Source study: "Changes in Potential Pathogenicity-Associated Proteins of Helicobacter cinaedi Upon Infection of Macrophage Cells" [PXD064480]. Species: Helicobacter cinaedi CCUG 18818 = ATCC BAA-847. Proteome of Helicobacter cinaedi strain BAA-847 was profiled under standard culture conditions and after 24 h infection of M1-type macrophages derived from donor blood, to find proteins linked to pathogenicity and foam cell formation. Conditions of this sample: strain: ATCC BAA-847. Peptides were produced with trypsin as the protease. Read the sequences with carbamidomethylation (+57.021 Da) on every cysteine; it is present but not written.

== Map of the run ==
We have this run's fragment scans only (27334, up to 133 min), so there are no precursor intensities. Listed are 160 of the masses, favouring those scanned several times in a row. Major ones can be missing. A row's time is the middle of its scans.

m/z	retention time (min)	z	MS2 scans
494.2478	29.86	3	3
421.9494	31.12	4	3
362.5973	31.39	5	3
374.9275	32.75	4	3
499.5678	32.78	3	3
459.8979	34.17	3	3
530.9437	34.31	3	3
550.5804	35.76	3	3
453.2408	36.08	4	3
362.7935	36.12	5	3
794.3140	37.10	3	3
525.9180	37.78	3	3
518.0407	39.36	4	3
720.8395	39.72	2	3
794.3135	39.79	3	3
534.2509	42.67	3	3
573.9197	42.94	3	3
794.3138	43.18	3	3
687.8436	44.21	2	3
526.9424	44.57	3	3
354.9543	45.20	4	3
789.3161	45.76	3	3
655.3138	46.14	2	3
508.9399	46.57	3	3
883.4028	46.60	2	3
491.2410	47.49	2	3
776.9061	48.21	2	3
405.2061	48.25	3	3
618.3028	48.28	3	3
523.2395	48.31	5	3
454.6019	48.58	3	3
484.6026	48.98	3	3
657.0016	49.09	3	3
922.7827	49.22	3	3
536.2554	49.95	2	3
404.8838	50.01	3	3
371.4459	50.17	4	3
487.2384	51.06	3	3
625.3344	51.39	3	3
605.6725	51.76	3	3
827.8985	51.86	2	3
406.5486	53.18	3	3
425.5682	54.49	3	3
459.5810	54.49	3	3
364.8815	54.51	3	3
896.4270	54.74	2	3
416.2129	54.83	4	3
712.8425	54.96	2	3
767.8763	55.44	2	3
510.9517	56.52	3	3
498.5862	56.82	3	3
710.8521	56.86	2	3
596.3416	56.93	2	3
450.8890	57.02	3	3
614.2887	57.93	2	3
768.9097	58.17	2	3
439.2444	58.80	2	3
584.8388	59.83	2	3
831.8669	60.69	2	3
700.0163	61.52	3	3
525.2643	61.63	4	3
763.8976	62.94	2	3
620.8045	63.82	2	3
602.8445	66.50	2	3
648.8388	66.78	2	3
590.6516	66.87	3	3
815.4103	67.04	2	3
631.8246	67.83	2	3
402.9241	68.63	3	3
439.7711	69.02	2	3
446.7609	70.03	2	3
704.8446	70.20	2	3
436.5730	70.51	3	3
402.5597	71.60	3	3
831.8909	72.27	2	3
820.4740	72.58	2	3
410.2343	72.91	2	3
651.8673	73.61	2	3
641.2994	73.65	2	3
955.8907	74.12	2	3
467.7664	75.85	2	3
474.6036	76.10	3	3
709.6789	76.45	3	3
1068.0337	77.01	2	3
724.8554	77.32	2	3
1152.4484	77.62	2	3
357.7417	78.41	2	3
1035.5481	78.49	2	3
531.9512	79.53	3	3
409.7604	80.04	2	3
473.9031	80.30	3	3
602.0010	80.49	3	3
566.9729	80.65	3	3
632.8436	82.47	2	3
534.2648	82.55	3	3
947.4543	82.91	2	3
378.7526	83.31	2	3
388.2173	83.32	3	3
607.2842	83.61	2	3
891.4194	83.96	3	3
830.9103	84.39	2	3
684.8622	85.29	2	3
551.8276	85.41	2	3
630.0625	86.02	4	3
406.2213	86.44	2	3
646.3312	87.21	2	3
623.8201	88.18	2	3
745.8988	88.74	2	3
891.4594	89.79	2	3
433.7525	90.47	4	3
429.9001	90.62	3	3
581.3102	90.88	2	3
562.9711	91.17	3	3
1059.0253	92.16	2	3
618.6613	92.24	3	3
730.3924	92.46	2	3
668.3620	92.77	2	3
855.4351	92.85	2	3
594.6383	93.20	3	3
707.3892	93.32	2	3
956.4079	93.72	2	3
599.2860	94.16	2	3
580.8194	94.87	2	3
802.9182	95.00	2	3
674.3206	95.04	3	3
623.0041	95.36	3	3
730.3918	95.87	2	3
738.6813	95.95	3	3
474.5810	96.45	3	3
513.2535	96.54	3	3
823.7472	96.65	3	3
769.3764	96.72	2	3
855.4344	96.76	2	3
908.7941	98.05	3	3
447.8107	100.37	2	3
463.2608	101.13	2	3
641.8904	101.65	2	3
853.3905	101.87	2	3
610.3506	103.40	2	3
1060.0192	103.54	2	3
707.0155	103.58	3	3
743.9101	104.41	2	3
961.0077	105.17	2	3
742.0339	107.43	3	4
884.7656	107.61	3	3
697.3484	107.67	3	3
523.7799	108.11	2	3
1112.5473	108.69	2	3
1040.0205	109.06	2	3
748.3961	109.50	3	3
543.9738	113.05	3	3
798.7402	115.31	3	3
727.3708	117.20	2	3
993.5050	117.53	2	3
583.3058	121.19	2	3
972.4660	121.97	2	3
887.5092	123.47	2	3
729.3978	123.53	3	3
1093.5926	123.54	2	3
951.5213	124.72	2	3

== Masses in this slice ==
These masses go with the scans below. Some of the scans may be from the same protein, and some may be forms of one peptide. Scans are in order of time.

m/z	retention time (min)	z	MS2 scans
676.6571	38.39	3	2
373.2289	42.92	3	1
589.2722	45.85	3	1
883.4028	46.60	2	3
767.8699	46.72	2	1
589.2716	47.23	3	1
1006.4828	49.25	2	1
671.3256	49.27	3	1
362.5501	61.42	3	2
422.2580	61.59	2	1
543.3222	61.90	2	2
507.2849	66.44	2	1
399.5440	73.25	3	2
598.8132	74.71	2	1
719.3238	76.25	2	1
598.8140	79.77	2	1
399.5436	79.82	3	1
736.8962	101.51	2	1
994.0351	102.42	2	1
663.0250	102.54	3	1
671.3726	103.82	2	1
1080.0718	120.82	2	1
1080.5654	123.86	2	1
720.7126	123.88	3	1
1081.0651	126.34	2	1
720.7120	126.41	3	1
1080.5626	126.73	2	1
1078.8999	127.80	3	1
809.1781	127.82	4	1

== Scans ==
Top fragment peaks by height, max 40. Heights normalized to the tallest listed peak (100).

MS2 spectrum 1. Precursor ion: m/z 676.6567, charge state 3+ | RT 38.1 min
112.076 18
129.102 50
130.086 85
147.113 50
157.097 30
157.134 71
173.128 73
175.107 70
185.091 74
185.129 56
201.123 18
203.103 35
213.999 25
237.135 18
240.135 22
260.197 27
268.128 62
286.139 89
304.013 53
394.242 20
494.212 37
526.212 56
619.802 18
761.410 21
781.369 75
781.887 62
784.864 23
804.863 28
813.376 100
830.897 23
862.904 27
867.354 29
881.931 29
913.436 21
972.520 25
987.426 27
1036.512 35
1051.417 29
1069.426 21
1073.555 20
Call: TTTVGSQDTTGAM[+15.9949]TRDEIK 0.99
Peak assignments: {"y1": 147.113, "y2": 260.197, "y6": 761.410, "y9": 1036.512, "y11²⁺": 619.802, "y14²⁺": 784.864, "y15²⁺": 813.376, "y16²⁺": 862.904, "y17²⁺": 913.436, "b2": 203.103, "y1-H2O": 129.102, "y1-NH3": 130.086, "y10-CH4SO": 1073.555, "y15-NH3²⁺": 804.863, "b2-H2O": 185.091, "b3-H2O": 286.139, "a2": 175.107, "internal-VG": 157.097, "internal-TV-CO": 173.128, "internal-TV": 201.123}

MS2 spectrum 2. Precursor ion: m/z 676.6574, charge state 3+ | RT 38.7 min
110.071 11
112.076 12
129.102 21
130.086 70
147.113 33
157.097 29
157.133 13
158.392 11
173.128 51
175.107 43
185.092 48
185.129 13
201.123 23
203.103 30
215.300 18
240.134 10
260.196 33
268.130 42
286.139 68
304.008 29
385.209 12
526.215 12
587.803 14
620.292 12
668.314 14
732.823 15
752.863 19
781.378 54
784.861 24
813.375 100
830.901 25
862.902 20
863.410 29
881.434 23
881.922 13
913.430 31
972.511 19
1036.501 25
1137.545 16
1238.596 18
The same precursor as scan 1. Shared peaks include scan 1's b2, y1, y2, y9, y14²⁺, y15²⁺, y16²⁺ and y17²⁺.
Call: TTTVGSQDTTGAM[+15.9949]TRDEIK 0.99
Peak assignments: {"y1": 147.113, "y2": 260.196, "y9": 1036.501, "y10": 1137.545, "y11": 1238.596, "y14²⁺": 784.861, "y15²⁺": 813.375, "y16²⁺": 862.902, "y17²⁺": 913.430, "b2": 203.103, "y1-H2O": 129.102, "y1-NH3": 130.086, "y9-CH4SO": 972.511, "y12-H2O²⁺": 668.314, "y13-NH3²⁺": 732.823, "y14-CH4SO²⁺": 752.863, "y15-CH4SO²⁺": 781.378, "y16-CH4SO²⁺": 830.901, "y17-CH4SO²⁺": 881.434, "b2-H2O": 185.092, "b3-H2O": 286.139, "b4-H2O": 385.209, "a2": 175.107, "internal-VG": 157.097, "internal-TV-CO": 173.128, "internal-TV": 201.123, "y16²⁺ M+1": 863.410}

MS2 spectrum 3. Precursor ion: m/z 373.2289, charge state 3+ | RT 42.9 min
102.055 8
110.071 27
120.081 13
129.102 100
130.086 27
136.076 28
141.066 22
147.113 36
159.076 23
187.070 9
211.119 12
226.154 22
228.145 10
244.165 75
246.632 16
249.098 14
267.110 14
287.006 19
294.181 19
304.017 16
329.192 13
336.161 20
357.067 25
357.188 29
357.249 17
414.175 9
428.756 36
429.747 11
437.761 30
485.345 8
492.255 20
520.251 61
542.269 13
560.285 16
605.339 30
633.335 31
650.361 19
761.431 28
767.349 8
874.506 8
Call: AREYLKLPK 0.99
Peak assignments: {"y1": 147.113, "y2": 244.165, "y3": 357.249, "y4": 485.345, "b2": 228.145, "b3": 357.188, "b4": 520.251, "b5": 633.335, "b6": 761.431, "b7": 874.506, "b7²⁺": 437.761, "y1-H2O": 129.102, "y1-NH3": 130.086, "y2-H2O": 226.154, "b2-NH3": 211.119, "b7-H2O²⁺": 428.756, "a3": 329.192, "a4": 492.255, "a5": 605.339, "imm(E)": 102.055, "imm(Y)": 136.076}

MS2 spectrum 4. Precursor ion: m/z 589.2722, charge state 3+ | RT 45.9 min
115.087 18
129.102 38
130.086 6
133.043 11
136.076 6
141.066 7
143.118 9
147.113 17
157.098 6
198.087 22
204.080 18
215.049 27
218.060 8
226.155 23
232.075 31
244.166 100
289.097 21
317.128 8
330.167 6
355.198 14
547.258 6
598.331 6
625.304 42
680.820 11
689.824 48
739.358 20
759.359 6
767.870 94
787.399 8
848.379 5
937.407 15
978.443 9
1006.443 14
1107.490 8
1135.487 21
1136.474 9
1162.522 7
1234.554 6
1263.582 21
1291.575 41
Call: ACGVEGVRPGSYCEPK 0.99
Peak assignments: {"y1": 147.113, "y2": 244.166, "y8": 937.407, "y9²⁺": 547.258, "y11²⁺": 625.304, "y12²⁺": 689.824, "y13²⁺": 739.358, "y14²⁺": 767.870, "b2": 232.075, "b3": 289.097, "y1-H2O": 129.102, "y1-NH3": 130.086, "y2-H2O": 226.155, "y3-H2O": 355.198, "y12-H2O²⁺": 680.820, "y14-NH3²⁺": 759.359, "a2": 204.080, "internal-GV": 157.098, "internal-CG": 218.060, "internal-CGV": 317.128, "imm(C(cam))": 133.043, "imm(Y)": 136.076}

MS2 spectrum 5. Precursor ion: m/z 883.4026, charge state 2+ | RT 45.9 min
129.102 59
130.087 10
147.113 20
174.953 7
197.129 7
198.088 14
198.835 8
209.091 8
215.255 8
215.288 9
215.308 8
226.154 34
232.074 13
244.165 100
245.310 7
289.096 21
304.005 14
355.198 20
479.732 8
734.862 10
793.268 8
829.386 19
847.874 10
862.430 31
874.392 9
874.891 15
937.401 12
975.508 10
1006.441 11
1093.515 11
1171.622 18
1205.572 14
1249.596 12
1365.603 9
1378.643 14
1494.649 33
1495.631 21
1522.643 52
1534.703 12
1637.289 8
The same neutral mass as scan 4, at another charge and at about the same time. Recurring here: scan 4's b2, b3, y1, y2 and y8.
Call: ACGVEGVRPGSYCEPK 0.99
Peak assignments: {"y1": 147.113, "y2": 244.165, "y8": 937.401, "y9": 1093.515, "y11": 1249.596, "y12": 1378.643, "y14": 1534.703, "y15²⁺": 847.874, "b2": 232.074, "b3": 289.096, "b8": 829.386, "b14": 1522.643, "y1-H2O": 129.102, "y1-NH3": 130.087, "y2-H2O": 226.154, "y3-H2O": 355.198, "a14": 1494.649, "precursor-H2O²⁺": 874.392, "precursor-NH3²⁺": 874.891}

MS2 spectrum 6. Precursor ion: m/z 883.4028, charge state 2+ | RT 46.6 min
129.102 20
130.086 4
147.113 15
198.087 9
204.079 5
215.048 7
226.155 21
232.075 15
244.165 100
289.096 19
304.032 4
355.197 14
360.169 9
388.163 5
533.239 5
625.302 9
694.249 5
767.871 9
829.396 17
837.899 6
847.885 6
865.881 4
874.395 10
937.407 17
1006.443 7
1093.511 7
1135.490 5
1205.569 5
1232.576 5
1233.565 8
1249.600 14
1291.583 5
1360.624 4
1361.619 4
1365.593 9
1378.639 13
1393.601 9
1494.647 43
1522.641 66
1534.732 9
The same precursor as scan 5. Recurring here: that scan's y1, y2, y8, y9, y11, y12, y14 and y15²⁺.
Call: ACGVEGVRPGSYCEPK 0.99
Peak assignments: {"y1": 147.113, "y2": 244.165, "y4": 533.239, "y8": 937.407, "y9": 1093.511, "y11": 1249.600, "y11²⁺": 625.302, "y12": 1378.639, "y14": 1534.732, "y14²⁺": 767.871, "y15²⁺": 847.885, "b2": 232.075, "b3": 289.096, "b4": 388.163, "b8": 829.396, "b12": 1233.565, "b13": 1393.601, "b14": 1522.641, "y1-H2O": 129.102, "y1-NH3": 130.086, "y2-H2O": 226.155, "y3-H2O": 355.197, "y11-NH3": 1232.576, "y12-H2O": 1360.624, "y12-NH3": 1361.619, "a2": 204.079, "a4": 360.169, "a12": 1205.569, "a14": 1494.647, "precursor-H2O²⁺": 874.395, "internal-PGSYCE": 694.249}

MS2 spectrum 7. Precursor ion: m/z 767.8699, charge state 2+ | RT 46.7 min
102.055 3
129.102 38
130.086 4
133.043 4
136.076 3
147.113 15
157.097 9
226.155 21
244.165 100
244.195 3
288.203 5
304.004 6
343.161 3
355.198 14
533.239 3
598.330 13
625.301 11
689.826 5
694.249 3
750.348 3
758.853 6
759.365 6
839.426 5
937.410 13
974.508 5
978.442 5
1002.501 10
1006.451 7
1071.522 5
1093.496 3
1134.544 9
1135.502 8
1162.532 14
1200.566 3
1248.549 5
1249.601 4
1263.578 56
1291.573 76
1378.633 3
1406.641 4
Against scan 5, this peptide measures about 231.07 Da lighter. Recurring here: that scan's y1, y2, y8, y11 and y12. Shifted by that mass: that scan's b8 to 598.330 (b6 here), b14 to 1291.573 (b12 here).
Call: GVEGVRPGSYCEPK 0.99
Peak assignments: {"y1": 147.113, "y2": 244.165, "y4": 533.239, "y8": 937.410, "y11": 1249.601, "y11²⁺": 625.301, "y12": 1378.633, "y12²⁺": 689.826, "b2": 157.097, "b4": 343.161, "b6": 598.330, "b10": 1002.501, "b11": 1162.532, "b12": 1291.573, "y1-NH3": 130.086, "y2-H2O": 226.155, "y3-H2O": 355.198, "a2": 129.102, "a10": 974.508, "a12": 1263.578, "internal-PGSYCE": 694.249, "imm(E)": 102.055, "imm(C(cam))": 133.043, "imm(Y)": 136.076}

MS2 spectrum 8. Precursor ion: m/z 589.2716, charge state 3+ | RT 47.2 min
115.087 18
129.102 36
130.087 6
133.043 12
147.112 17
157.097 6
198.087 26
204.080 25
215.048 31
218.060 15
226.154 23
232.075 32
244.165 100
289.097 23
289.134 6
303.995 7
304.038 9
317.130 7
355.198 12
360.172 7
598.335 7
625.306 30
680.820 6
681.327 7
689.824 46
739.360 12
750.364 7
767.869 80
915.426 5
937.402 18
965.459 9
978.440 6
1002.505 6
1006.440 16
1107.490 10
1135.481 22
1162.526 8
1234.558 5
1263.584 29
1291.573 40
The same precursor as scan 4. Shared peaks include that scan's b3, y1, y2, y8, y11²⁺, y12²⁺, y13²⁺ and y14²⁺.
Call: ACGVEGVRPGSYCEPK 0.90
Peak assignments: {"y1": 147.112, "y2": 244.165, "y8": 937.402, "y11²⁺": 625.306, "y12²⁺": 689.824, "y13²⁺": 739.360, "y14²⁺": 767.869, "b2": 232.075, "b3": 289.097, "y1-H2O": 129.102, "y1-NH3": 130.087, "y2-H2O": 226.154, "y3-H2O": 355.198, "y12-H2O²⁺": 680.820, "b10-H2O": 965.459, "a2": 204.080, "internal-GV": 157.097, "internal-CG": 218.060, "internal-CGV": 317.130, "imm(C(cam))": 133.043, "y12-H2O²⁺ M+1": 681.327}

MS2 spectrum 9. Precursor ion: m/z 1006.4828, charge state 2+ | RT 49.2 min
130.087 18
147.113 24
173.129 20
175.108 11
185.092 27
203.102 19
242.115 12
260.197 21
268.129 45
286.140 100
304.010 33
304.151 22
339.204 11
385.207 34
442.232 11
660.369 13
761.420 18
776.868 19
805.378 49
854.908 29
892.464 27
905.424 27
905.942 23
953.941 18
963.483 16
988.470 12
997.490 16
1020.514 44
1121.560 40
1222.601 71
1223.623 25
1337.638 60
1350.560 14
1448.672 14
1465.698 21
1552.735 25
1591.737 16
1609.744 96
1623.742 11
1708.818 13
Relative to scan 1, this peptide measures about 16.00 Da lighter. The peaks in common include that scan's b2, y1, y2 and y6. Moved by the same mass, divided by the ion's charge: that scan's y9 to 1020.514, y14²⁺ to 776.868, y15²⁺ to 805.378, y16²⁺ to 854.908, y17²⁺ to 905.424.
Call: TTTVGSQDTTGAMTRDEIK 0.99
Peak assignments: {"y1": 147.113, "y2": 260.197, "y5": 660.369, "y6": 761.420, "y7": 892.464, "y8": 963.483, "y9": 1020.514, "y10": 1121.560, "y11": 1222.601, "y12": 1337.638, "y13": 1465.698, "y14": 1552.735, "y14²⁺": 776.868, "y15": 1609.744, "y15²⁺": 805.378, "y16": 1708.818, "y16²⁺": 854.908, "y17²⁺": 905.424, "b2": 203.102, "b3": 304.151, "b16": 1623.742, "y1-NH3": 130.087, "y13-NH3": 1448.672, "y15-H2O": 1591.737, "b2-H2O": 185.092, "b3-H2O": 286.140, "b4-H2O": 385.207, "b5-H2O": 442.232, "a2": 175.108, "precursor-H2O²⁺": 997.490}

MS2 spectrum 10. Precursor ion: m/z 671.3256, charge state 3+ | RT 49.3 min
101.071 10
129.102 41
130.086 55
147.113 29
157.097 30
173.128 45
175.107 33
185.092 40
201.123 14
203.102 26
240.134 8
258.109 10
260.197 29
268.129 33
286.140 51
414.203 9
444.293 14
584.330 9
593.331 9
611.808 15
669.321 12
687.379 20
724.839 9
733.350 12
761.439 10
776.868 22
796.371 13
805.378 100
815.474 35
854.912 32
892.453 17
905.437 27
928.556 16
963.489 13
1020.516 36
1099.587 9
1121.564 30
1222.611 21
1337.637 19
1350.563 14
The same neutral mass as scan 9, in a different charge state and at about the same time. Shared peaks include that scan's y9, y10, y11, y12, y14²⁺, y15²⁺, y16²⁺ and y17²⁺.
Call: TTTVGSQDTTGAMTRDEIK 0.99
Peak assignments: {"y1": 147.113, "y2": 260.197, "y7": 892.453, "y8": 963.489, "y9": 1020.516, "y10": 1121.564, "y11": 1222.611, "y11²⁺": 611.808, "y12": 1337.637, "y12²⁺": 669.321, "y13²⁺": 733.350, "y14²⁺": 776.868, "y15²⁺": 805.378, "y16²⁺": 854.912, "y17²⁺": 905.437, "b2": 203.102, "y1-H2O": 129.102, "y1-NH3": 130.086, "y13-NH3²⁺": 724.839, "y15-H2O²⁺": 796.371, "b2-H2O": 185.092, "b3-H2O": 286.140, "a2": 175.107, "internal-VG": 157.097, "internal-TV-CO": 173.128, "internal-TV": 201.123, "imm(Q)": 101.071}

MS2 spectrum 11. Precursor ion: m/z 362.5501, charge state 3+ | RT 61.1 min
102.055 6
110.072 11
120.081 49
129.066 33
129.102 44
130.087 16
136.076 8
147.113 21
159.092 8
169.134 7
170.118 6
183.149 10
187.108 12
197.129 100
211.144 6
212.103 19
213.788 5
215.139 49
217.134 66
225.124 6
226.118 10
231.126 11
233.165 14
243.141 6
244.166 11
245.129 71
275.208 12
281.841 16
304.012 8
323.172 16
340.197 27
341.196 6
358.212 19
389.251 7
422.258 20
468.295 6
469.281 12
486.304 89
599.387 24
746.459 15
Call: EIPFIPNKK 0.99
Peak assignments: {"y1": 147.113, "y2": 275.208, "y3": 389.251, "y4": 486.304, "y5": 599.387, "y6": 746.459, "y7²⁺": 422.258, "y7³⁺": 281.841, "y1-H2O": 129.102, "y1-NH3": 130.087, "y4-H2O": 468.295, "y4-NH3": 469.281, "b2-H2O": 225.124, "a1": 102.055, "a2": 215.139, "internal-PNK": 340.197, "internal-IPF": 358.212, "imm(F)": 120.081}

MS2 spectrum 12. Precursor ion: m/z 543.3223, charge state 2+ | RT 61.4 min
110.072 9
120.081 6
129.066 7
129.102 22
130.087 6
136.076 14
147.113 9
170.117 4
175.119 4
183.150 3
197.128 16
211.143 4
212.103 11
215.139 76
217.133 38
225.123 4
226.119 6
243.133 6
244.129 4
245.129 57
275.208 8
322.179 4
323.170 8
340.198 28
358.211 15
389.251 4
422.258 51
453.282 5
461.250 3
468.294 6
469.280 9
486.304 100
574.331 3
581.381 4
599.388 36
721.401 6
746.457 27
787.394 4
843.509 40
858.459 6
Same neutral mass as scan 11, at another charge and at about the same time. The peaks in common include that scan's y1, y2, y3, y4, y5, y6 and y7²⁺.
Call: EIPFIPNKK 0.99
Peak assignments: {"y1": 147.113, "y2": 275.208, "y3": 389.251, "y4": 486.304, "y5": 599.388, "y6": 746.457, "y7": 843.509, "y7²⁺": 422.258, "b2": 243.133, "y1-H2O": 129.102, "y1-NH3": 130.087, "y4-H2O": 468.294, "y4-NH3": 469.280, "b2-H2O": 225.123, "b3-H2O": 322.179, "a2": 215.139, "internal-IP-CO": 183.150, "internal-IP": 211.143, "internal-PN": 212.103, "internal-PF-CO": 217.133, "internal-PF": 245.129, "internal-PNK": 340.198, "internal-IPF": 358.211, "internal-IPNK": 453.282, "imm(F)": 120.081}

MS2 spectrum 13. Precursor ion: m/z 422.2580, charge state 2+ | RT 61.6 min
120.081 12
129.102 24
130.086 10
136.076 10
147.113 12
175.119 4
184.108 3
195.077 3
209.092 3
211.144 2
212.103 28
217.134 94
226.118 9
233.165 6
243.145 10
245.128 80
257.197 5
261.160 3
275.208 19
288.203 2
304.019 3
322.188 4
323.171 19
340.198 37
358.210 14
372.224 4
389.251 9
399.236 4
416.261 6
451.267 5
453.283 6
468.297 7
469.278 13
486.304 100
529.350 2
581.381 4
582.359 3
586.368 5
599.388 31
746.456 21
Compared with scan 11, this peptide measures about 242.13 Da lighter. Recurring here: scan 11's y1, y2, y3, y4, y5 and y6.
Call: PFIPNKK 0.99
Peak assignments: {"y1": 147.113, "y2": 275.208, "y3": 389.251, "y4": 486.304, "y5": 599.388, "y6": 746.456, "b2": 245.128, "b3": 358.210, "y1-H2O": 129.102, "y1-NH3": 130.086, "y2-H2O": 257.197, "y3-NH3": 372.224, "y4-NH3": 469.278, "y5-NH3": 582.359, "b3-H2O": 340.198, "a2": 217.134, "internal-PN-CO": 184.108, "internal-IP": 211.144, "internal-PN": 212.103, "internal-FI-CO": 233.165, "internal-NK": 243.145, "internal-FI": 261.160, "internal-IPNK": 453.283, "imm(F)": 120.081}

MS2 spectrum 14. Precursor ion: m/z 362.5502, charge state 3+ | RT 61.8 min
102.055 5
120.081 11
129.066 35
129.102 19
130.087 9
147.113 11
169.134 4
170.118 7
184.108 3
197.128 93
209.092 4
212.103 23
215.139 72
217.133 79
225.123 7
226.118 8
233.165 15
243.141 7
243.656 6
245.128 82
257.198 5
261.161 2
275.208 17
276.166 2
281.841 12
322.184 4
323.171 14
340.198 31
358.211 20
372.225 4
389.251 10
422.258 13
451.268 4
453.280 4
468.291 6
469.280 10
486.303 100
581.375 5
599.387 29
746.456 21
Same precursor as scan 11. Recurring here: scan 11's y1, y2, y3, y4, y5, y6, y7²⁺ and y7³⁺.
Call: EIPFIPNKK 0.99
Peak assignments: {"y1": 147.113, "y2": 275.208, "y3": 389.251, "y4": 486.303, "y4²⁺": 243.656, "y5": 599.387, "y6": 746.456, "y7²⁺": 422.258, "y7³⁺": 281.841, "y1-H2O": 129.102, "y1-NH3": 130.087, "y2-H2O": 257.198, "y3-NH3": 372.225, "y4-H2O": 468.291, "y4-NH3": 469.280, "b2-H2O": 225.123, "a1": 102.055, "a2": 215.139, "internal-PNK": 340.198, "internal-IPF": 358.211, "internal-IPNK": 453.280, "imm(F)": 120.081}

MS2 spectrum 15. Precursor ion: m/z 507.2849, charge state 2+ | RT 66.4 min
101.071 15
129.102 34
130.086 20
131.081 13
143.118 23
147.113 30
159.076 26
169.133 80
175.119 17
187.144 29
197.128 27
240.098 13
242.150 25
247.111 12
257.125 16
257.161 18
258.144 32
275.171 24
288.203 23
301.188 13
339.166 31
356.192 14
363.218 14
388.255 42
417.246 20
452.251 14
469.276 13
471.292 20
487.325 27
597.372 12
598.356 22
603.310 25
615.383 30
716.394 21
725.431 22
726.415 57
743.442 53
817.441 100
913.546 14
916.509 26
Call: PVTLADEIR 0.99
Peak assignments: {"y1": 175.119, "y2": 288.203, "y3": 417.246, "y5": 603.310, "y6": 716.394, "y7": 817.441, "y8": 916.509, "b2": 197.128, "a2": 169.133}

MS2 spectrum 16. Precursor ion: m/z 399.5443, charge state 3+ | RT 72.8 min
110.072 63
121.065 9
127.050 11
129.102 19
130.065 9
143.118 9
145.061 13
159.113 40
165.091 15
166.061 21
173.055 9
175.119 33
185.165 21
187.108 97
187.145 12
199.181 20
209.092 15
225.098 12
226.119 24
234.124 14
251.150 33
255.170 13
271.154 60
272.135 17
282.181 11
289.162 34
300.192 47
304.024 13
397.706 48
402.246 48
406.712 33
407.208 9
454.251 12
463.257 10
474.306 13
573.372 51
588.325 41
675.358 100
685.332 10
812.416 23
Call: DGVIHSWLNR 0.99
Peak assignments: {"y1": 175.119, "y2": 289.162, "y3": 402.246, "y4": 588.325, "y5": 675.358, "y6": 812.416, "y6²⁺": 406.712, "y7²⁺": 463.257, "b2": 173.055, "y2-H2O": 271.154, "y2-NH3": 272.135, "y6-H2O²⁺": 397.706, "y7-H2O²⁺": 454.251, "a2": 145.061, "internal-HS": 225.098, "internal-IH": 251.150, "imm(H)": 110.072}

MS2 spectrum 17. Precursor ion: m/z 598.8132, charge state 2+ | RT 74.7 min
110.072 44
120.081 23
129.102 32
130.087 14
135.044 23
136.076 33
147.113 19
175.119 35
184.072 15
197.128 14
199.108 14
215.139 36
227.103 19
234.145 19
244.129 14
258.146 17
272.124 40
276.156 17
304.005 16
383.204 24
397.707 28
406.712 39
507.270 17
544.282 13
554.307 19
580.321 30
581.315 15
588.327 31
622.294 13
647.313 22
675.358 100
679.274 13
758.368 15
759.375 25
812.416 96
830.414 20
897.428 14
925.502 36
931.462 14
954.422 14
The same neutral mass as scan 16, in a different charge state, but 2 min later. The peaks in common include that scan's y1, y4, y5, y6 and y6²⁺.
Call: DGVIHSWLNR 0.99
Peak assignments: {"y1": 175.119, "y4": 588.327, "y5": 675.358, "y6": 812.416, "y6²⁺": 406.712, "y7": 925.502, "b3": 272.124, "y6-H2O²⁺": 397.707, "a3": 244.129, "imm(H)": 110.072}

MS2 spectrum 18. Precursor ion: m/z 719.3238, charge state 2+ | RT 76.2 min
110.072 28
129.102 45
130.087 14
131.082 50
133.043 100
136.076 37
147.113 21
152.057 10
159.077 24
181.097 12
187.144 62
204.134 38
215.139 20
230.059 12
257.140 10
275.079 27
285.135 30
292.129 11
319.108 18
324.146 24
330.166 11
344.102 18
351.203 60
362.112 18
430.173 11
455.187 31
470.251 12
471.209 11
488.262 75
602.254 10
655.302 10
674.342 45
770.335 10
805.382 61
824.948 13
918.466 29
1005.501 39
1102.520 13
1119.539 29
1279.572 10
Call: SACNSIMWHFGK 0.99
Peak assignments: {"y1": 147.113, "y2": 204.134, "y3": 351.203, "y4": 488.262, "y5": 674.342, "y6": 805.382, "y7": 918.466, "y8": 1005.501, "y9": 1119.539, "y10": 1279.572, "b2": 159.077, "b3": 319.108, "y1-H2O": 129.102, "y1-NH3": 130.087, "y4-H2O": 470.251, "y9-NH3": 1102.520, "a2": 131.082, "internal-HF-CO": 257.140, "internal-CN": 275.079, "internal-HF": 285.135, "internal-WH": 324.146, "internal-CNS-H2O": 344.102, "internal-CNS": 362.112, "internal-MWH": 455.187, "internal-MWHF": 602.254, "imm(H)": 110.072, "imm(C(cam))": 133.043}

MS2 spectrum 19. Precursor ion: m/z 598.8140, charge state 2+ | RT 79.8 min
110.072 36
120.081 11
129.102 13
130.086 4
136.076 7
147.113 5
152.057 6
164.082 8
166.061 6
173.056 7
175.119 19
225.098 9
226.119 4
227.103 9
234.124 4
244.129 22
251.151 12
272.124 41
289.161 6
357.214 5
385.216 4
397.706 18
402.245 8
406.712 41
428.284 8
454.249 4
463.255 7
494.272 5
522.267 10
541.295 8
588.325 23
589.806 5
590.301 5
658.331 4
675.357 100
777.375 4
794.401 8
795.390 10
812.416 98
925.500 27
Same precursor as scan 17, but 5 min later. The peaks in common include scan 17's b3, y1, y4, y5, y6, y6²⁺ and y7.
Call: DGVIHSWLNR 0.99
Peak assignments: {"y1": 175.119, "y2": 289.161, "y3": 402.245, "y4": 588.325, "y5": 675.357, "y6": 812.416, "y6²⁺": 406.712, "y7": 925.500, "y7²⁺": 463.255, "y9²⁺": 541.295, "b2": 173.056, "b3": 272.124, "b5": 522.267, "y5-NH3": 658.331, "y6-H2O": 794.401, "y6-H2O²⁺": 397.706, "y7-H2O²⁺": 454.249, "b7-H2O": 777.375, "a3": 244.129, "a5": 494.272, "precursor-H2O²⁺": 589.806, "precursor-NH3²⁺": 590.301, "internal-HS": 225.098, "internal-IH": 251.151, "imm(H)": 110.072}

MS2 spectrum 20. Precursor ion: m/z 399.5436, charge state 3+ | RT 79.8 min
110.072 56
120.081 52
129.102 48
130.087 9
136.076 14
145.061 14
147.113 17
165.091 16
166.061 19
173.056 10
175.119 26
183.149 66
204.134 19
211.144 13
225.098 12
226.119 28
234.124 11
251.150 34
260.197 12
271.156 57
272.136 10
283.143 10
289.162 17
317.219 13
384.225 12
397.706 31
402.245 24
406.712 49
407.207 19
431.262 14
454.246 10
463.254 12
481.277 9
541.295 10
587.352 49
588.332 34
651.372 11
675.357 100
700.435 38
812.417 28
Same precursor as scan 16, but 7 min later. Recurring here: that scan's b2, y1, y2, y3, y5, y6, y6²⁺ and y7²⁺.
Call: DGVIHSWLNR 0.99
Peak assignments: {"y1": 175.119, "y2": 289.162, "y3": 402.245, "y5": 675.357, "y6": 812.417, "y6²⁺": 406.712, "y7²⁺": 463.254, "y9²⁺": 541.295, "b2": 173.056, "y2-NH3": 272.136, "y6-H2O²⁺": 397.706, "y7-H2O²⁺": 454.246, "a2": 145.061, "internal-HS": 225.098, "internal-IH": 251.150, "imm(H)": 110.072}

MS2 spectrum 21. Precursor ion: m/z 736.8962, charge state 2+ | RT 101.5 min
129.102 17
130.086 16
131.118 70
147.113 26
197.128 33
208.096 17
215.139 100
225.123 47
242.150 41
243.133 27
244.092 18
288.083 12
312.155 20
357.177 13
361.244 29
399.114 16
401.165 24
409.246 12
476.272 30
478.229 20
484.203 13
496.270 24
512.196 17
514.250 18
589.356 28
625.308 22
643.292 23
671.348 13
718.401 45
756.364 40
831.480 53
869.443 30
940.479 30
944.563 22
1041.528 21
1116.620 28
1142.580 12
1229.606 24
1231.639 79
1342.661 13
Call: LQDGDIIEIDTLK 0.99
Peak assignments: {"y1": 147.113, "y3": 361.244, "y4": 476.272, "y5": 589.356, "y6": 718.401, "y7": 831.480, "y8": 944.563, "y10": 1116.620, "y11": 1231.639, "b2": 242.150, "b3": 357.177, "y1-H2O": 129.102, "y1-NH3": 130.086, "y12-NH3": 1342.661, "y12-H2O²⁺": 671.348, "b2-NH3": 225.123, "b5-NH3": 512.196, "internal-TL-H2O": 197.128, "internal-TL": 215.139, "internal-QD": 244.092, "internal-DGD": 288.083, "internal-DGDI": 401.165}
Likely interfering peptide: ELSTTALMESYVK, charge 2, m/z 736.37; its peaks: b2 243.133, y3 409.246, y6 756.364, y7 869.443, y8 940.479, y9 1041.528, y10 1142.580, y11 1229.606

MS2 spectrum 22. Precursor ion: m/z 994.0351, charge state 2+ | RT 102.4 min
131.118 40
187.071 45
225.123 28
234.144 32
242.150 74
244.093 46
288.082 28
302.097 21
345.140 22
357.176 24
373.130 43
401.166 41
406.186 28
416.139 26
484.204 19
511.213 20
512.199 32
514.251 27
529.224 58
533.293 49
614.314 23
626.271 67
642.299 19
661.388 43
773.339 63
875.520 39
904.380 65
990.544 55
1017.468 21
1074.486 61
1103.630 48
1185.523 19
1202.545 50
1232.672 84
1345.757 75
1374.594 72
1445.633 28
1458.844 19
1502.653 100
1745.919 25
Compared with scan 21, the neutral mass is about 514.28 Da heavier. Recurring here: that scan's b2 and b3. Moved by the same mass: that scan's y1 to 661.388 (y6 here), y3 to 875.520 (y8 here), y4 to 990.544 (y9 here), y5 to 1103.630 (y10 here), y6 to 1232.672 (y11 here).
Call: LQDGDIIEIDTLKGEISK 0.99
Peak assignments: {"y2": 234.144, "y5": 533.293, "y6": 661.388, "y8": 875.520, "y9": 990.544, "y10": 1103.630, "y11": 1232.672, "y12": 1345.757, "y13": 1458.844, "y16": 1745.919, "b2": 242.150, "b3": 357.176, "b5": 529.224, "b2-NH3": 225.123, "b5-H2O": 511.213, "b5-NH3": 512.199, "internal-DGD": 288.082, "internal-DGDI": 401.166, "internal-QDGD": 416.139}
Likely interfering peptide: ADGEIGAGDQGLMFGYACR, charge 2, m/z 994.44; its peaks: b2 187.071, b3 244.093, y3 406.186, y5 626.271, y6 773.339, y7 904.380, y8 1017.468, y9 1074.486, y10 1202.545, y12 1374.594, y13 1445.633, y14 1502.653

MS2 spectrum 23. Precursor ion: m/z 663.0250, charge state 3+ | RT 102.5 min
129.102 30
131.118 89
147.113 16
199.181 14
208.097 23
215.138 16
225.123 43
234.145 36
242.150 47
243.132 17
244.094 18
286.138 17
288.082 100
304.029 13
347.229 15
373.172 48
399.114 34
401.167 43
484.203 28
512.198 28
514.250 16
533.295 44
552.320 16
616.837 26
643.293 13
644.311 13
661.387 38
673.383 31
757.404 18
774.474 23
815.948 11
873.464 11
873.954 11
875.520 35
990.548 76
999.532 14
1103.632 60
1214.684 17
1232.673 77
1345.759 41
The same neutral mass as scan 22, in a different charge state and at about the same time. The peaks in common include that scan's y2, y5, y6, y8, y9, y10, y11 and y12.
Call: LQDGDIIEIDTLKGEISK 0.99
Peak assignments: {"y1": 147.113, "y2": 234.145, "y3": 347.229, "y5": 533.295, "y6": 661.387, "y7": 774.474, "y8": 875.520, "y9": 990.548, "y10": 1103.632, "y10²⁺": 552.320, "y11": 1232.673, "y11²⁺": 616.837, "y12": 1345.759, "y12²⁺": 673.383, "y15²⁺": 815.948, "y16²⁺": 873.464, "b2": 242.150, "y1-H2O": 129.102, "b2-NH3": 225.123, "b5-NH3": 512.198, "internal-TL": 215.138, "internal-IE": 243.132, "internal-QD": 244.094, "internal-GDI": 286.138, "internal-DGD": 288.082, "internal-DGDI": 401.167}

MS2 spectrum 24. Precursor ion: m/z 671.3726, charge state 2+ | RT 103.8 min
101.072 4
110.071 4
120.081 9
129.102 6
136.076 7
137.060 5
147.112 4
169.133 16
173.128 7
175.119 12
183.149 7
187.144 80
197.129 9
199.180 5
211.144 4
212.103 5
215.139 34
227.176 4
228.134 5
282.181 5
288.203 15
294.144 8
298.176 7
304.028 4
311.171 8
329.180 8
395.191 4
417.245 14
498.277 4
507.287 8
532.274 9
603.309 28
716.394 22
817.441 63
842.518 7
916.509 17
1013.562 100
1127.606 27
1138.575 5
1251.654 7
Relative to scan 15, this peptide measures about 328.18 Da heavier. The peaks in common include scan 15's y1, y2, y3, y5, y6, y7 and y8.
Call: TLNPVTLADEIR 0.99
Peak assignments: {"y1": 175.119, "y2": 288.203, "y3": 417.245, "y4": 532.274, "y5": 603.309, "y6": 716.394, "y7": 817.441, "y8": 916.509, "y9": 1013.562, "y9²⁺": 507.287, "y10": 1127.606, "b2": 215.139, "b3": 329.180, "y9-H2O²⁺": 498.277, "b2-H2O": 197.129, "b3-H2O": 311.171, "a2": 187.144, "internal-NP": 212.103, "internal-LN": 228.134, "internal-PVT": 298.176}

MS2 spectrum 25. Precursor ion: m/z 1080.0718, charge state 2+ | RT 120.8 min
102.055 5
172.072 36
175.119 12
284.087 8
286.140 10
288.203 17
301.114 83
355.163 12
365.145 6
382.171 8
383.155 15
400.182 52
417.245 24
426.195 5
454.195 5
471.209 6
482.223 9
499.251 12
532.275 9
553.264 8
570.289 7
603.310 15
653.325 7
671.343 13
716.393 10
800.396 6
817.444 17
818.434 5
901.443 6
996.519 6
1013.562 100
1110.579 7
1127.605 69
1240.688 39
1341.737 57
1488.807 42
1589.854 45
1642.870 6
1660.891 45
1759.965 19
Against scan 24, the neutral mass is about 817.40 Da heavier. Recurring here: scan 24's y2, y3, y4, y5, y6, y7, y9 and y10.
Call: NGEVVATFTLNPVTLADEIR 0.99
Peak assignments: {"y1": 175.119, "y2": 288.203, "y3": 417.245, "y4": 532.275, "y5": 603.310, "y6": 716.393, "y7": 817.444, "y9": 1013.562, "y10": 1127.605, "y11": 1240.688, "y12": 1341.737, "y13": 1488.807, "y14": 1589.854, "y15": 1660.891, "y16": 1759.965, "b2": 172.072, "b3": 301.114, "b4": 400.182, "b5": 499.251, "b6": 570.289, "b7": 671.343, "y10-NH3": 1110.579, "y15-H2O": 1642.870, "b3-NH3": 284.087, "b4-H2O": 382.171, "b4-NH3": 383.155, "b5-NH3": 482.223, "b6-NH3": 553.264, "b7-H2O": 653.325, "b8-H2O": 800.396, "b9-H2O": 901.443, "internal-GEV": 286.140, "imm(E)": 102.055}

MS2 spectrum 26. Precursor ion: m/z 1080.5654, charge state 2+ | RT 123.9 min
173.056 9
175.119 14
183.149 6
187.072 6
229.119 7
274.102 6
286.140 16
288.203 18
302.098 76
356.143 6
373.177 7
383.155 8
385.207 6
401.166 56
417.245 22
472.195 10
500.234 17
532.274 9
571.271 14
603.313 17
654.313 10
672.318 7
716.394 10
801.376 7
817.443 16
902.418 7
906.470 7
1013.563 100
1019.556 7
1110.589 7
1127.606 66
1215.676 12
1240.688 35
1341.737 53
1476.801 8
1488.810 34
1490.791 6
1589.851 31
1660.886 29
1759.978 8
Compared with scan 25, the neutral mass is about 0.99 Da heavier. Recurring here: that scan's y7, y9, y10, y11, y12, y13, y14 and y15. Moved by the same mass: that scan's b2 to 173.056, b3 to 302.098, b4 to 401.166, b5 to 500.234, b6 to 571.271.
Call: N[+0.9840]GEVVATFTLNPVTLADEIR 0.99
Peak assignments: {"y1": 175.119, "y2": 288.203, "y3": 417.245, "y4": 532.274, "y5": 603.313, "y6": 716.394, "y7": 817.443, "y9": 1013.563, "y10": 1127.606, "y11": 1240.688, "y12": 1341.737, "y13": 1488.810, "y14": 1589.851, "y15": 1660.886, "b2": 173.056, "b3": 302.098, "b4": 401.166, "b5": 500.234, "b6": 571.271, "b7": 672.318, "b4-H2O": 383.155, "b7-H2O": 654.313, "b8-H2O": 801.376, "b9-H2O": 902.418, "a3": 274.102, "internal-GE": 187.072, "internal-EV": 229.119, "internal-GEV": 286.140, "internal-GEVV": 385.207}

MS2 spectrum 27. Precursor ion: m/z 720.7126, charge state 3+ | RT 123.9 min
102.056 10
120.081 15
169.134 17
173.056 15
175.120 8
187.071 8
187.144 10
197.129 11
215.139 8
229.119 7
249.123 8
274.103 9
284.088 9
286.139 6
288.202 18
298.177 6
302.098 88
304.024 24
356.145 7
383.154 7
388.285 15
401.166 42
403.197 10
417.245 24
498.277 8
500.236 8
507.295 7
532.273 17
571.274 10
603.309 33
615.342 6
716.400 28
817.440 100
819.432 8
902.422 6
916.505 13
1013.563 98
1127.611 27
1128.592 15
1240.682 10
The same neutral mass as scan 26, in a different charge state and at about the same time. The peaks in common include that scan's y3, y4, y5, y6, y7, y9, y10 and y11.
Call: N[+0.9840]GEVVATFTLNPVTLADEIR 0.98
Peak assignments: {"y1": 175.120, "y2": 288.202, "y3": 417.245, "y4": 532.273, "y5": 603.309, "y6": 716.400, "y7": 817.440, "y8": 916.505, "y9": 1013.563, "y10": 1127.611, "y11": 1240.682, "b2": 173.056, "b3": 302.098, "b4": 401.166, "b5": 500.236, "b6": 571.274, "y9-H2O²⁺": 498.277, "b3-H2O": 284.088, "b4-H2O": 383.154, "b9-H2O": 902.422, "a3": 274.103, "internal-PV-CO": 169.134, "internal-GE": 187.071, "internal-TL-CO": 187.144, "internal-PV": 197.129, "internal-TL": 215.139, "internal-EV": 229.119, "internal-TF": 249.123, "internal-GEV": 286.139, "internal-PVT": 298.177, "imm(E)": 102.056, "imm(F)": 120.081}

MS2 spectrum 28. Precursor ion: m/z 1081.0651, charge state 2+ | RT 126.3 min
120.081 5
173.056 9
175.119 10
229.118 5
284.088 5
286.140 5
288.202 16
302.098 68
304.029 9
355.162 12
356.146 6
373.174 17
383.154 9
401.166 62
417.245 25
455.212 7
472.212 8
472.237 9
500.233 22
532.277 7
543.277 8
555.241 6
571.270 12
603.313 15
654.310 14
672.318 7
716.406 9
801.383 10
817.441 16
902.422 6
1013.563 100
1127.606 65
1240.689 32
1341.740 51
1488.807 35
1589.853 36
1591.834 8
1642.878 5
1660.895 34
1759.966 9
Call: N[+0.9840]GEVVATFTLNPVTLADEIR as its M+1 isotope 0.90
Peak assignments: {"y1": 175.119, "y2": 288.202, "y3": 417.245, "y4": 532.277, "y5": 603.313, "y7": 817.441, "y9": 1013.563, "y10": 1127.606, "y11": 1240.689, "y12": 1341.740, "y13": 1488.807, "y14": 1589.853, "y15": 1660.895, "y16": 1759.966, "b2": 173.056, "b3": 302.098, "b4": 401.166, "b5": 500.233, "b6": 571.270, "b7": 672.318, "y15-H2O": 1642.878, "b3-H2O": 284.088, "b4-H2O": 383.154, "b7-H2O": 654.310, "b8-H2O": 801.383, "b9-H2O": 902.422, "a4": 373.174, "a5": 472.237, "a6": 543.277, "internal-EV": 229.118, "internal-GEV": 286.140, "imm(F)": 120.081}

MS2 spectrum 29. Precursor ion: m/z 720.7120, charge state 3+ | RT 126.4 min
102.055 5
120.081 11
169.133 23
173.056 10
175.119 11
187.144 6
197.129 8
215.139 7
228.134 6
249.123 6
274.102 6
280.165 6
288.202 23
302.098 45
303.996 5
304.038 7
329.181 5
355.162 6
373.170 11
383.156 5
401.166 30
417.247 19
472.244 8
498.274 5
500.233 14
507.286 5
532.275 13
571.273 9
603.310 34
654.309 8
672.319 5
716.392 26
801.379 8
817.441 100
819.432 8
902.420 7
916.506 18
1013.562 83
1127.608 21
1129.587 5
Same precursor as scan 27, but 3 min later. Recurring here: scan 27's y3, y4, y5, y6, y7, y8, y9 and y10.
Call: N[+0.9840]GEVVATFTLNPVTLADEIR 0.98
Peak assignments: {"y1": 175.119, "y2": 288.202, "y3": 417.247, "y4": 532.275, "y5": 603.310, "y6": 716.392, "y7": 817.441, "y8": 916.506, "y9": 1013.562, "y9²⁺": 507.286, "y10": 1127.608, "b2": 173.056, "b3": 302.098, "b4": 401.166, "b5": 500.233, "b6": 571.273, "b7": 672.319, "y9-H2O²⁺": 498.274, "b4-H2O": 383.156, "b7-H2O": 654.309, "b8-H2O": 801.379, "b9-H2O": 902.420, "a3": 274.102, "a4": 373.170, "internal-PV-CO": 169.133, "internal-TL-CO": 187.144, "internal-PV": 197.129, "internal-TL": 215.139, "internal-LN": 228.134, "internal-TF": 249.123, "internal-TLN": 329.181, "imm(E)": 102.055, "imm(F)": 120.081}

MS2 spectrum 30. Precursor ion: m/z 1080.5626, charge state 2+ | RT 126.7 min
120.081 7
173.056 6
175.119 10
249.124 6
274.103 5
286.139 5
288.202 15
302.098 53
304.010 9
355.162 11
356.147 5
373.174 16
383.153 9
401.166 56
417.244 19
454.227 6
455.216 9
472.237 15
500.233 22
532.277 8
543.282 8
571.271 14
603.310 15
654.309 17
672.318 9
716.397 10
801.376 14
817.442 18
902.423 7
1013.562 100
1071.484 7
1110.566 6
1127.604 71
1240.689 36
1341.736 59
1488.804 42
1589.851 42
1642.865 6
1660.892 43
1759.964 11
Same neutral mass as scan 29, in a different charge state and at about the same time. The peaks in common include scan 29's y2, y3, y4, y5, y6, y7, y9 and y10.
Call: N[+0.9840]GEVVATFTLNPVTLADEIR 0.99
Peak assignments: {"y1": 175.119, "y2": 288.202, "y3": 417.244, "y4": 532.277, "y5": 603.310, "y6": 716.397, "y7": 817.442, "y9": 1013.562, "y10": 1127.604, "y11": 1240.689, "y12": 1341.736, "y13": 1488.804, "y14": 1589.851, "y15": 1660.892, "y16": 1759.964, "b2": 173.056, "b3": 302.098, "b4": 401.166, "b5": 500.233, "b6": 571.271, "b7": 672.318, "y15-H2O": 1642.865, "b4-H2O": 383.153, "b7-H2O": 654.309, "b8-H2O": 801.376, "b9-H2O": 902.423, "a3": 274.103, "a4": 373.174, "a5": 472.237, "internal-TF": 249.124, "internal-GEV": 286.139, "imm(F)": 120.081}

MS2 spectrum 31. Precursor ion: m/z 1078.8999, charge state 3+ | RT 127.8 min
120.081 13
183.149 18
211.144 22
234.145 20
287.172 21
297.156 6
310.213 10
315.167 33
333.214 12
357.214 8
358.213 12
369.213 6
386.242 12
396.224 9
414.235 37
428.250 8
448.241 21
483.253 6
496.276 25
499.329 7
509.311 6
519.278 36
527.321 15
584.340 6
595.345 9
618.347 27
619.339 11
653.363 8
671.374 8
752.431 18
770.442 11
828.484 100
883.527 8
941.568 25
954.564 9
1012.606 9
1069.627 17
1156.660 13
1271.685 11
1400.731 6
Call: SGGIVIGSVIAPIFFNTCEDSGALPIVADVSK as its M+1 isotope 0.98
Peak assignments: {"y2": 234.145, "y3": 333.214, "y4": 448.241, "y5": 519.278, "y6": 618.347, "y8": 828.484, "y9": 941.568, "y10": 1012.606, "y11": 1069.627, "y12": 1156.660, "y13": 1271.685, "y14": 1400.731, "b4": 315.167, "b5": 414.235, "b6": 527.321, "b7": 584.340, "b8": 671.374, "b9": 770.442, "b10": 883.527, "b11": 954.564, "y7-H2O²⁺": 357.214, "b4-H2O": 297.156, "b5-H2O": 396.224, "b6-H2O": 509.311, "b8-H2O": 653.363, "b9-H2O": 752.431, "a4": 287.172, "a5": 386.242, "internal-PI-CO": 183.149, "internal-PI": 211.144, "internal-PIV": 310.213, "internal-PIF": 358.213, "internal-PIVAD": 496.276, "internal-PIVADV": 595.345, "imm(F)": 120.081}

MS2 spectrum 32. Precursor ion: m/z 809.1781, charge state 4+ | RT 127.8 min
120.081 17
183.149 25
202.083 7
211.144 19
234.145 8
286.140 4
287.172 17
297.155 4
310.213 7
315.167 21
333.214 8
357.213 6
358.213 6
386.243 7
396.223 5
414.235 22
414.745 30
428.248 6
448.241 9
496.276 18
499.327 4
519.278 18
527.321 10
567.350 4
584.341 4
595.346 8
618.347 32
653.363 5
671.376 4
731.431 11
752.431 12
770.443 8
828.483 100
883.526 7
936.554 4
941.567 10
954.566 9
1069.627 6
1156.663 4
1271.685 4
Call: SGGIVIGSVIAPIFFNTCEDSGALPIVADVSK 0.99
Peak assignments: {"y2": 234.145, "y3": 333.214, "y4": 448.241, "y5": 519.278, "y6": 618.347, "y7": 731.431, "y8": 828.483, "y8²⁺": 414.745, "y9": 941.567, "y11": 1069.627, "y12": 1156.663, "y13": 1271.685, "b3": 202.083, "b4": 315.167, "b5": 414.235, "b6": 527.321, "b7": 584.341, "b8": 671.376, "b9": 770.443, "b10": 883.526, "b11": 954.566, "y7-H2O²⁺": 357.213, "b4-H2O": 297.155, "b5-H2O": 396.223, "b8-H2O": 653.363, "b9-H2O": 752.431, "b11-H2O": 936.554, "a4": 287.172, "a5": 386.243, "a6": 499.327, "internal-PI-CO": 183.149, "internal-PI": 211.144, "internal-VAD": 286.140, "internal-PIV": 310.213, "internal-PIF": 358.213, "internal-PIVAD": 496.276, "internal-PIVADV": 595.346, "imm(F)": 120.081}

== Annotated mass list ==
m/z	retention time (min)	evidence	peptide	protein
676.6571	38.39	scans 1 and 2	TTTVGSQDTTGAM[+15.9949]TRDEIK	acnB
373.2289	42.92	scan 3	AREYLKLPK	acnB
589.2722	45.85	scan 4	ACGVEGVRPGSYCEPK	acnB
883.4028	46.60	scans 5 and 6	ACGVEGVRPGSYCEPK	acnB
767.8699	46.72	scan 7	GVEGVRPGSYCEPK	acnB
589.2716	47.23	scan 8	ACGVEGVRPGSYCEPK	acnB
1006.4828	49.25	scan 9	TTTVGSQDTTGAMTRDEIK	acnB
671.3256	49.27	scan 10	TTTVGSQDTTGAMTRDEIK	acnB
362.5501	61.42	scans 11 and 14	EIPFIPNKK	acnB
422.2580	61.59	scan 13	PFIPNKK	acnB
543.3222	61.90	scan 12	EIPFIPNKK	acnB
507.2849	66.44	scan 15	PVTLADEIR	acnB
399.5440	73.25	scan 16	DGVIHSWLNR	acnB
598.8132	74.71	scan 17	DGVIHSWLNR	acnB
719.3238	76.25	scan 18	SACNSIMWHFGK	acnB
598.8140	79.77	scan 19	DGVIHSWLNR	acnB
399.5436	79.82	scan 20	DGVIHSWLNR	acnB
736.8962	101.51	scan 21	LQDGDIIEIDTLK	acnB
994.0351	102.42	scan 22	LQDGDIIEIDTLKGEISK	acnB
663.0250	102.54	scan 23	LQDGDIIEIDTLKGEISK	acnB
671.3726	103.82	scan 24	TLNPVTLADEIR	acnB
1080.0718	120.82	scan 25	NGEVVATFTLNPVTLADEIR	acnB
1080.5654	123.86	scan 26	N[+0.9840]GEVVATFTLNPVTLADEIR	acnB
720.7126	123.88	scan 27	N[+0.9840]GEVVATFTLNPVTLADEIR	acnB
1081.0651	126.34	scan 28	N[+0.9840]GEVVATFTLNPVTLADEIR as its M+1 isotope	acnB
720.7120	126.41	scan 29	N[+0.9840]GEVVATFTLNPVTLADEIR	acnB
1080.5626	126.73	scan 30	N[+0.9840]GEVVATFTLNPVTLADEIR	acnB
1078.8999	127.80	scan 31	SGGIVIGSVIAPIFFNTCEDSGALPIVADVSK as its M+1 isotope	acnB
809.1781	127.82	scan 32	SGGIVIGSVIAPIFFNTCEDSGALPIVADVSK	acnB

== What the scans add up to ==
- Scans 1, 2, 3, 4, 5, 6, 7, 8, 9, 10, 11, 12, 13, 14, 15, 16, 17, 18, 19, 20, 21, 22, 23, 24, 25, 26, 27, 28, 29, 30, 31 and 32: 14 peptides of Aconitate hydratase B (acnB, A0AAI8QH17). These scans cover residues 250-340, 357-365, 392-426 and 476-485 of its 859 residues.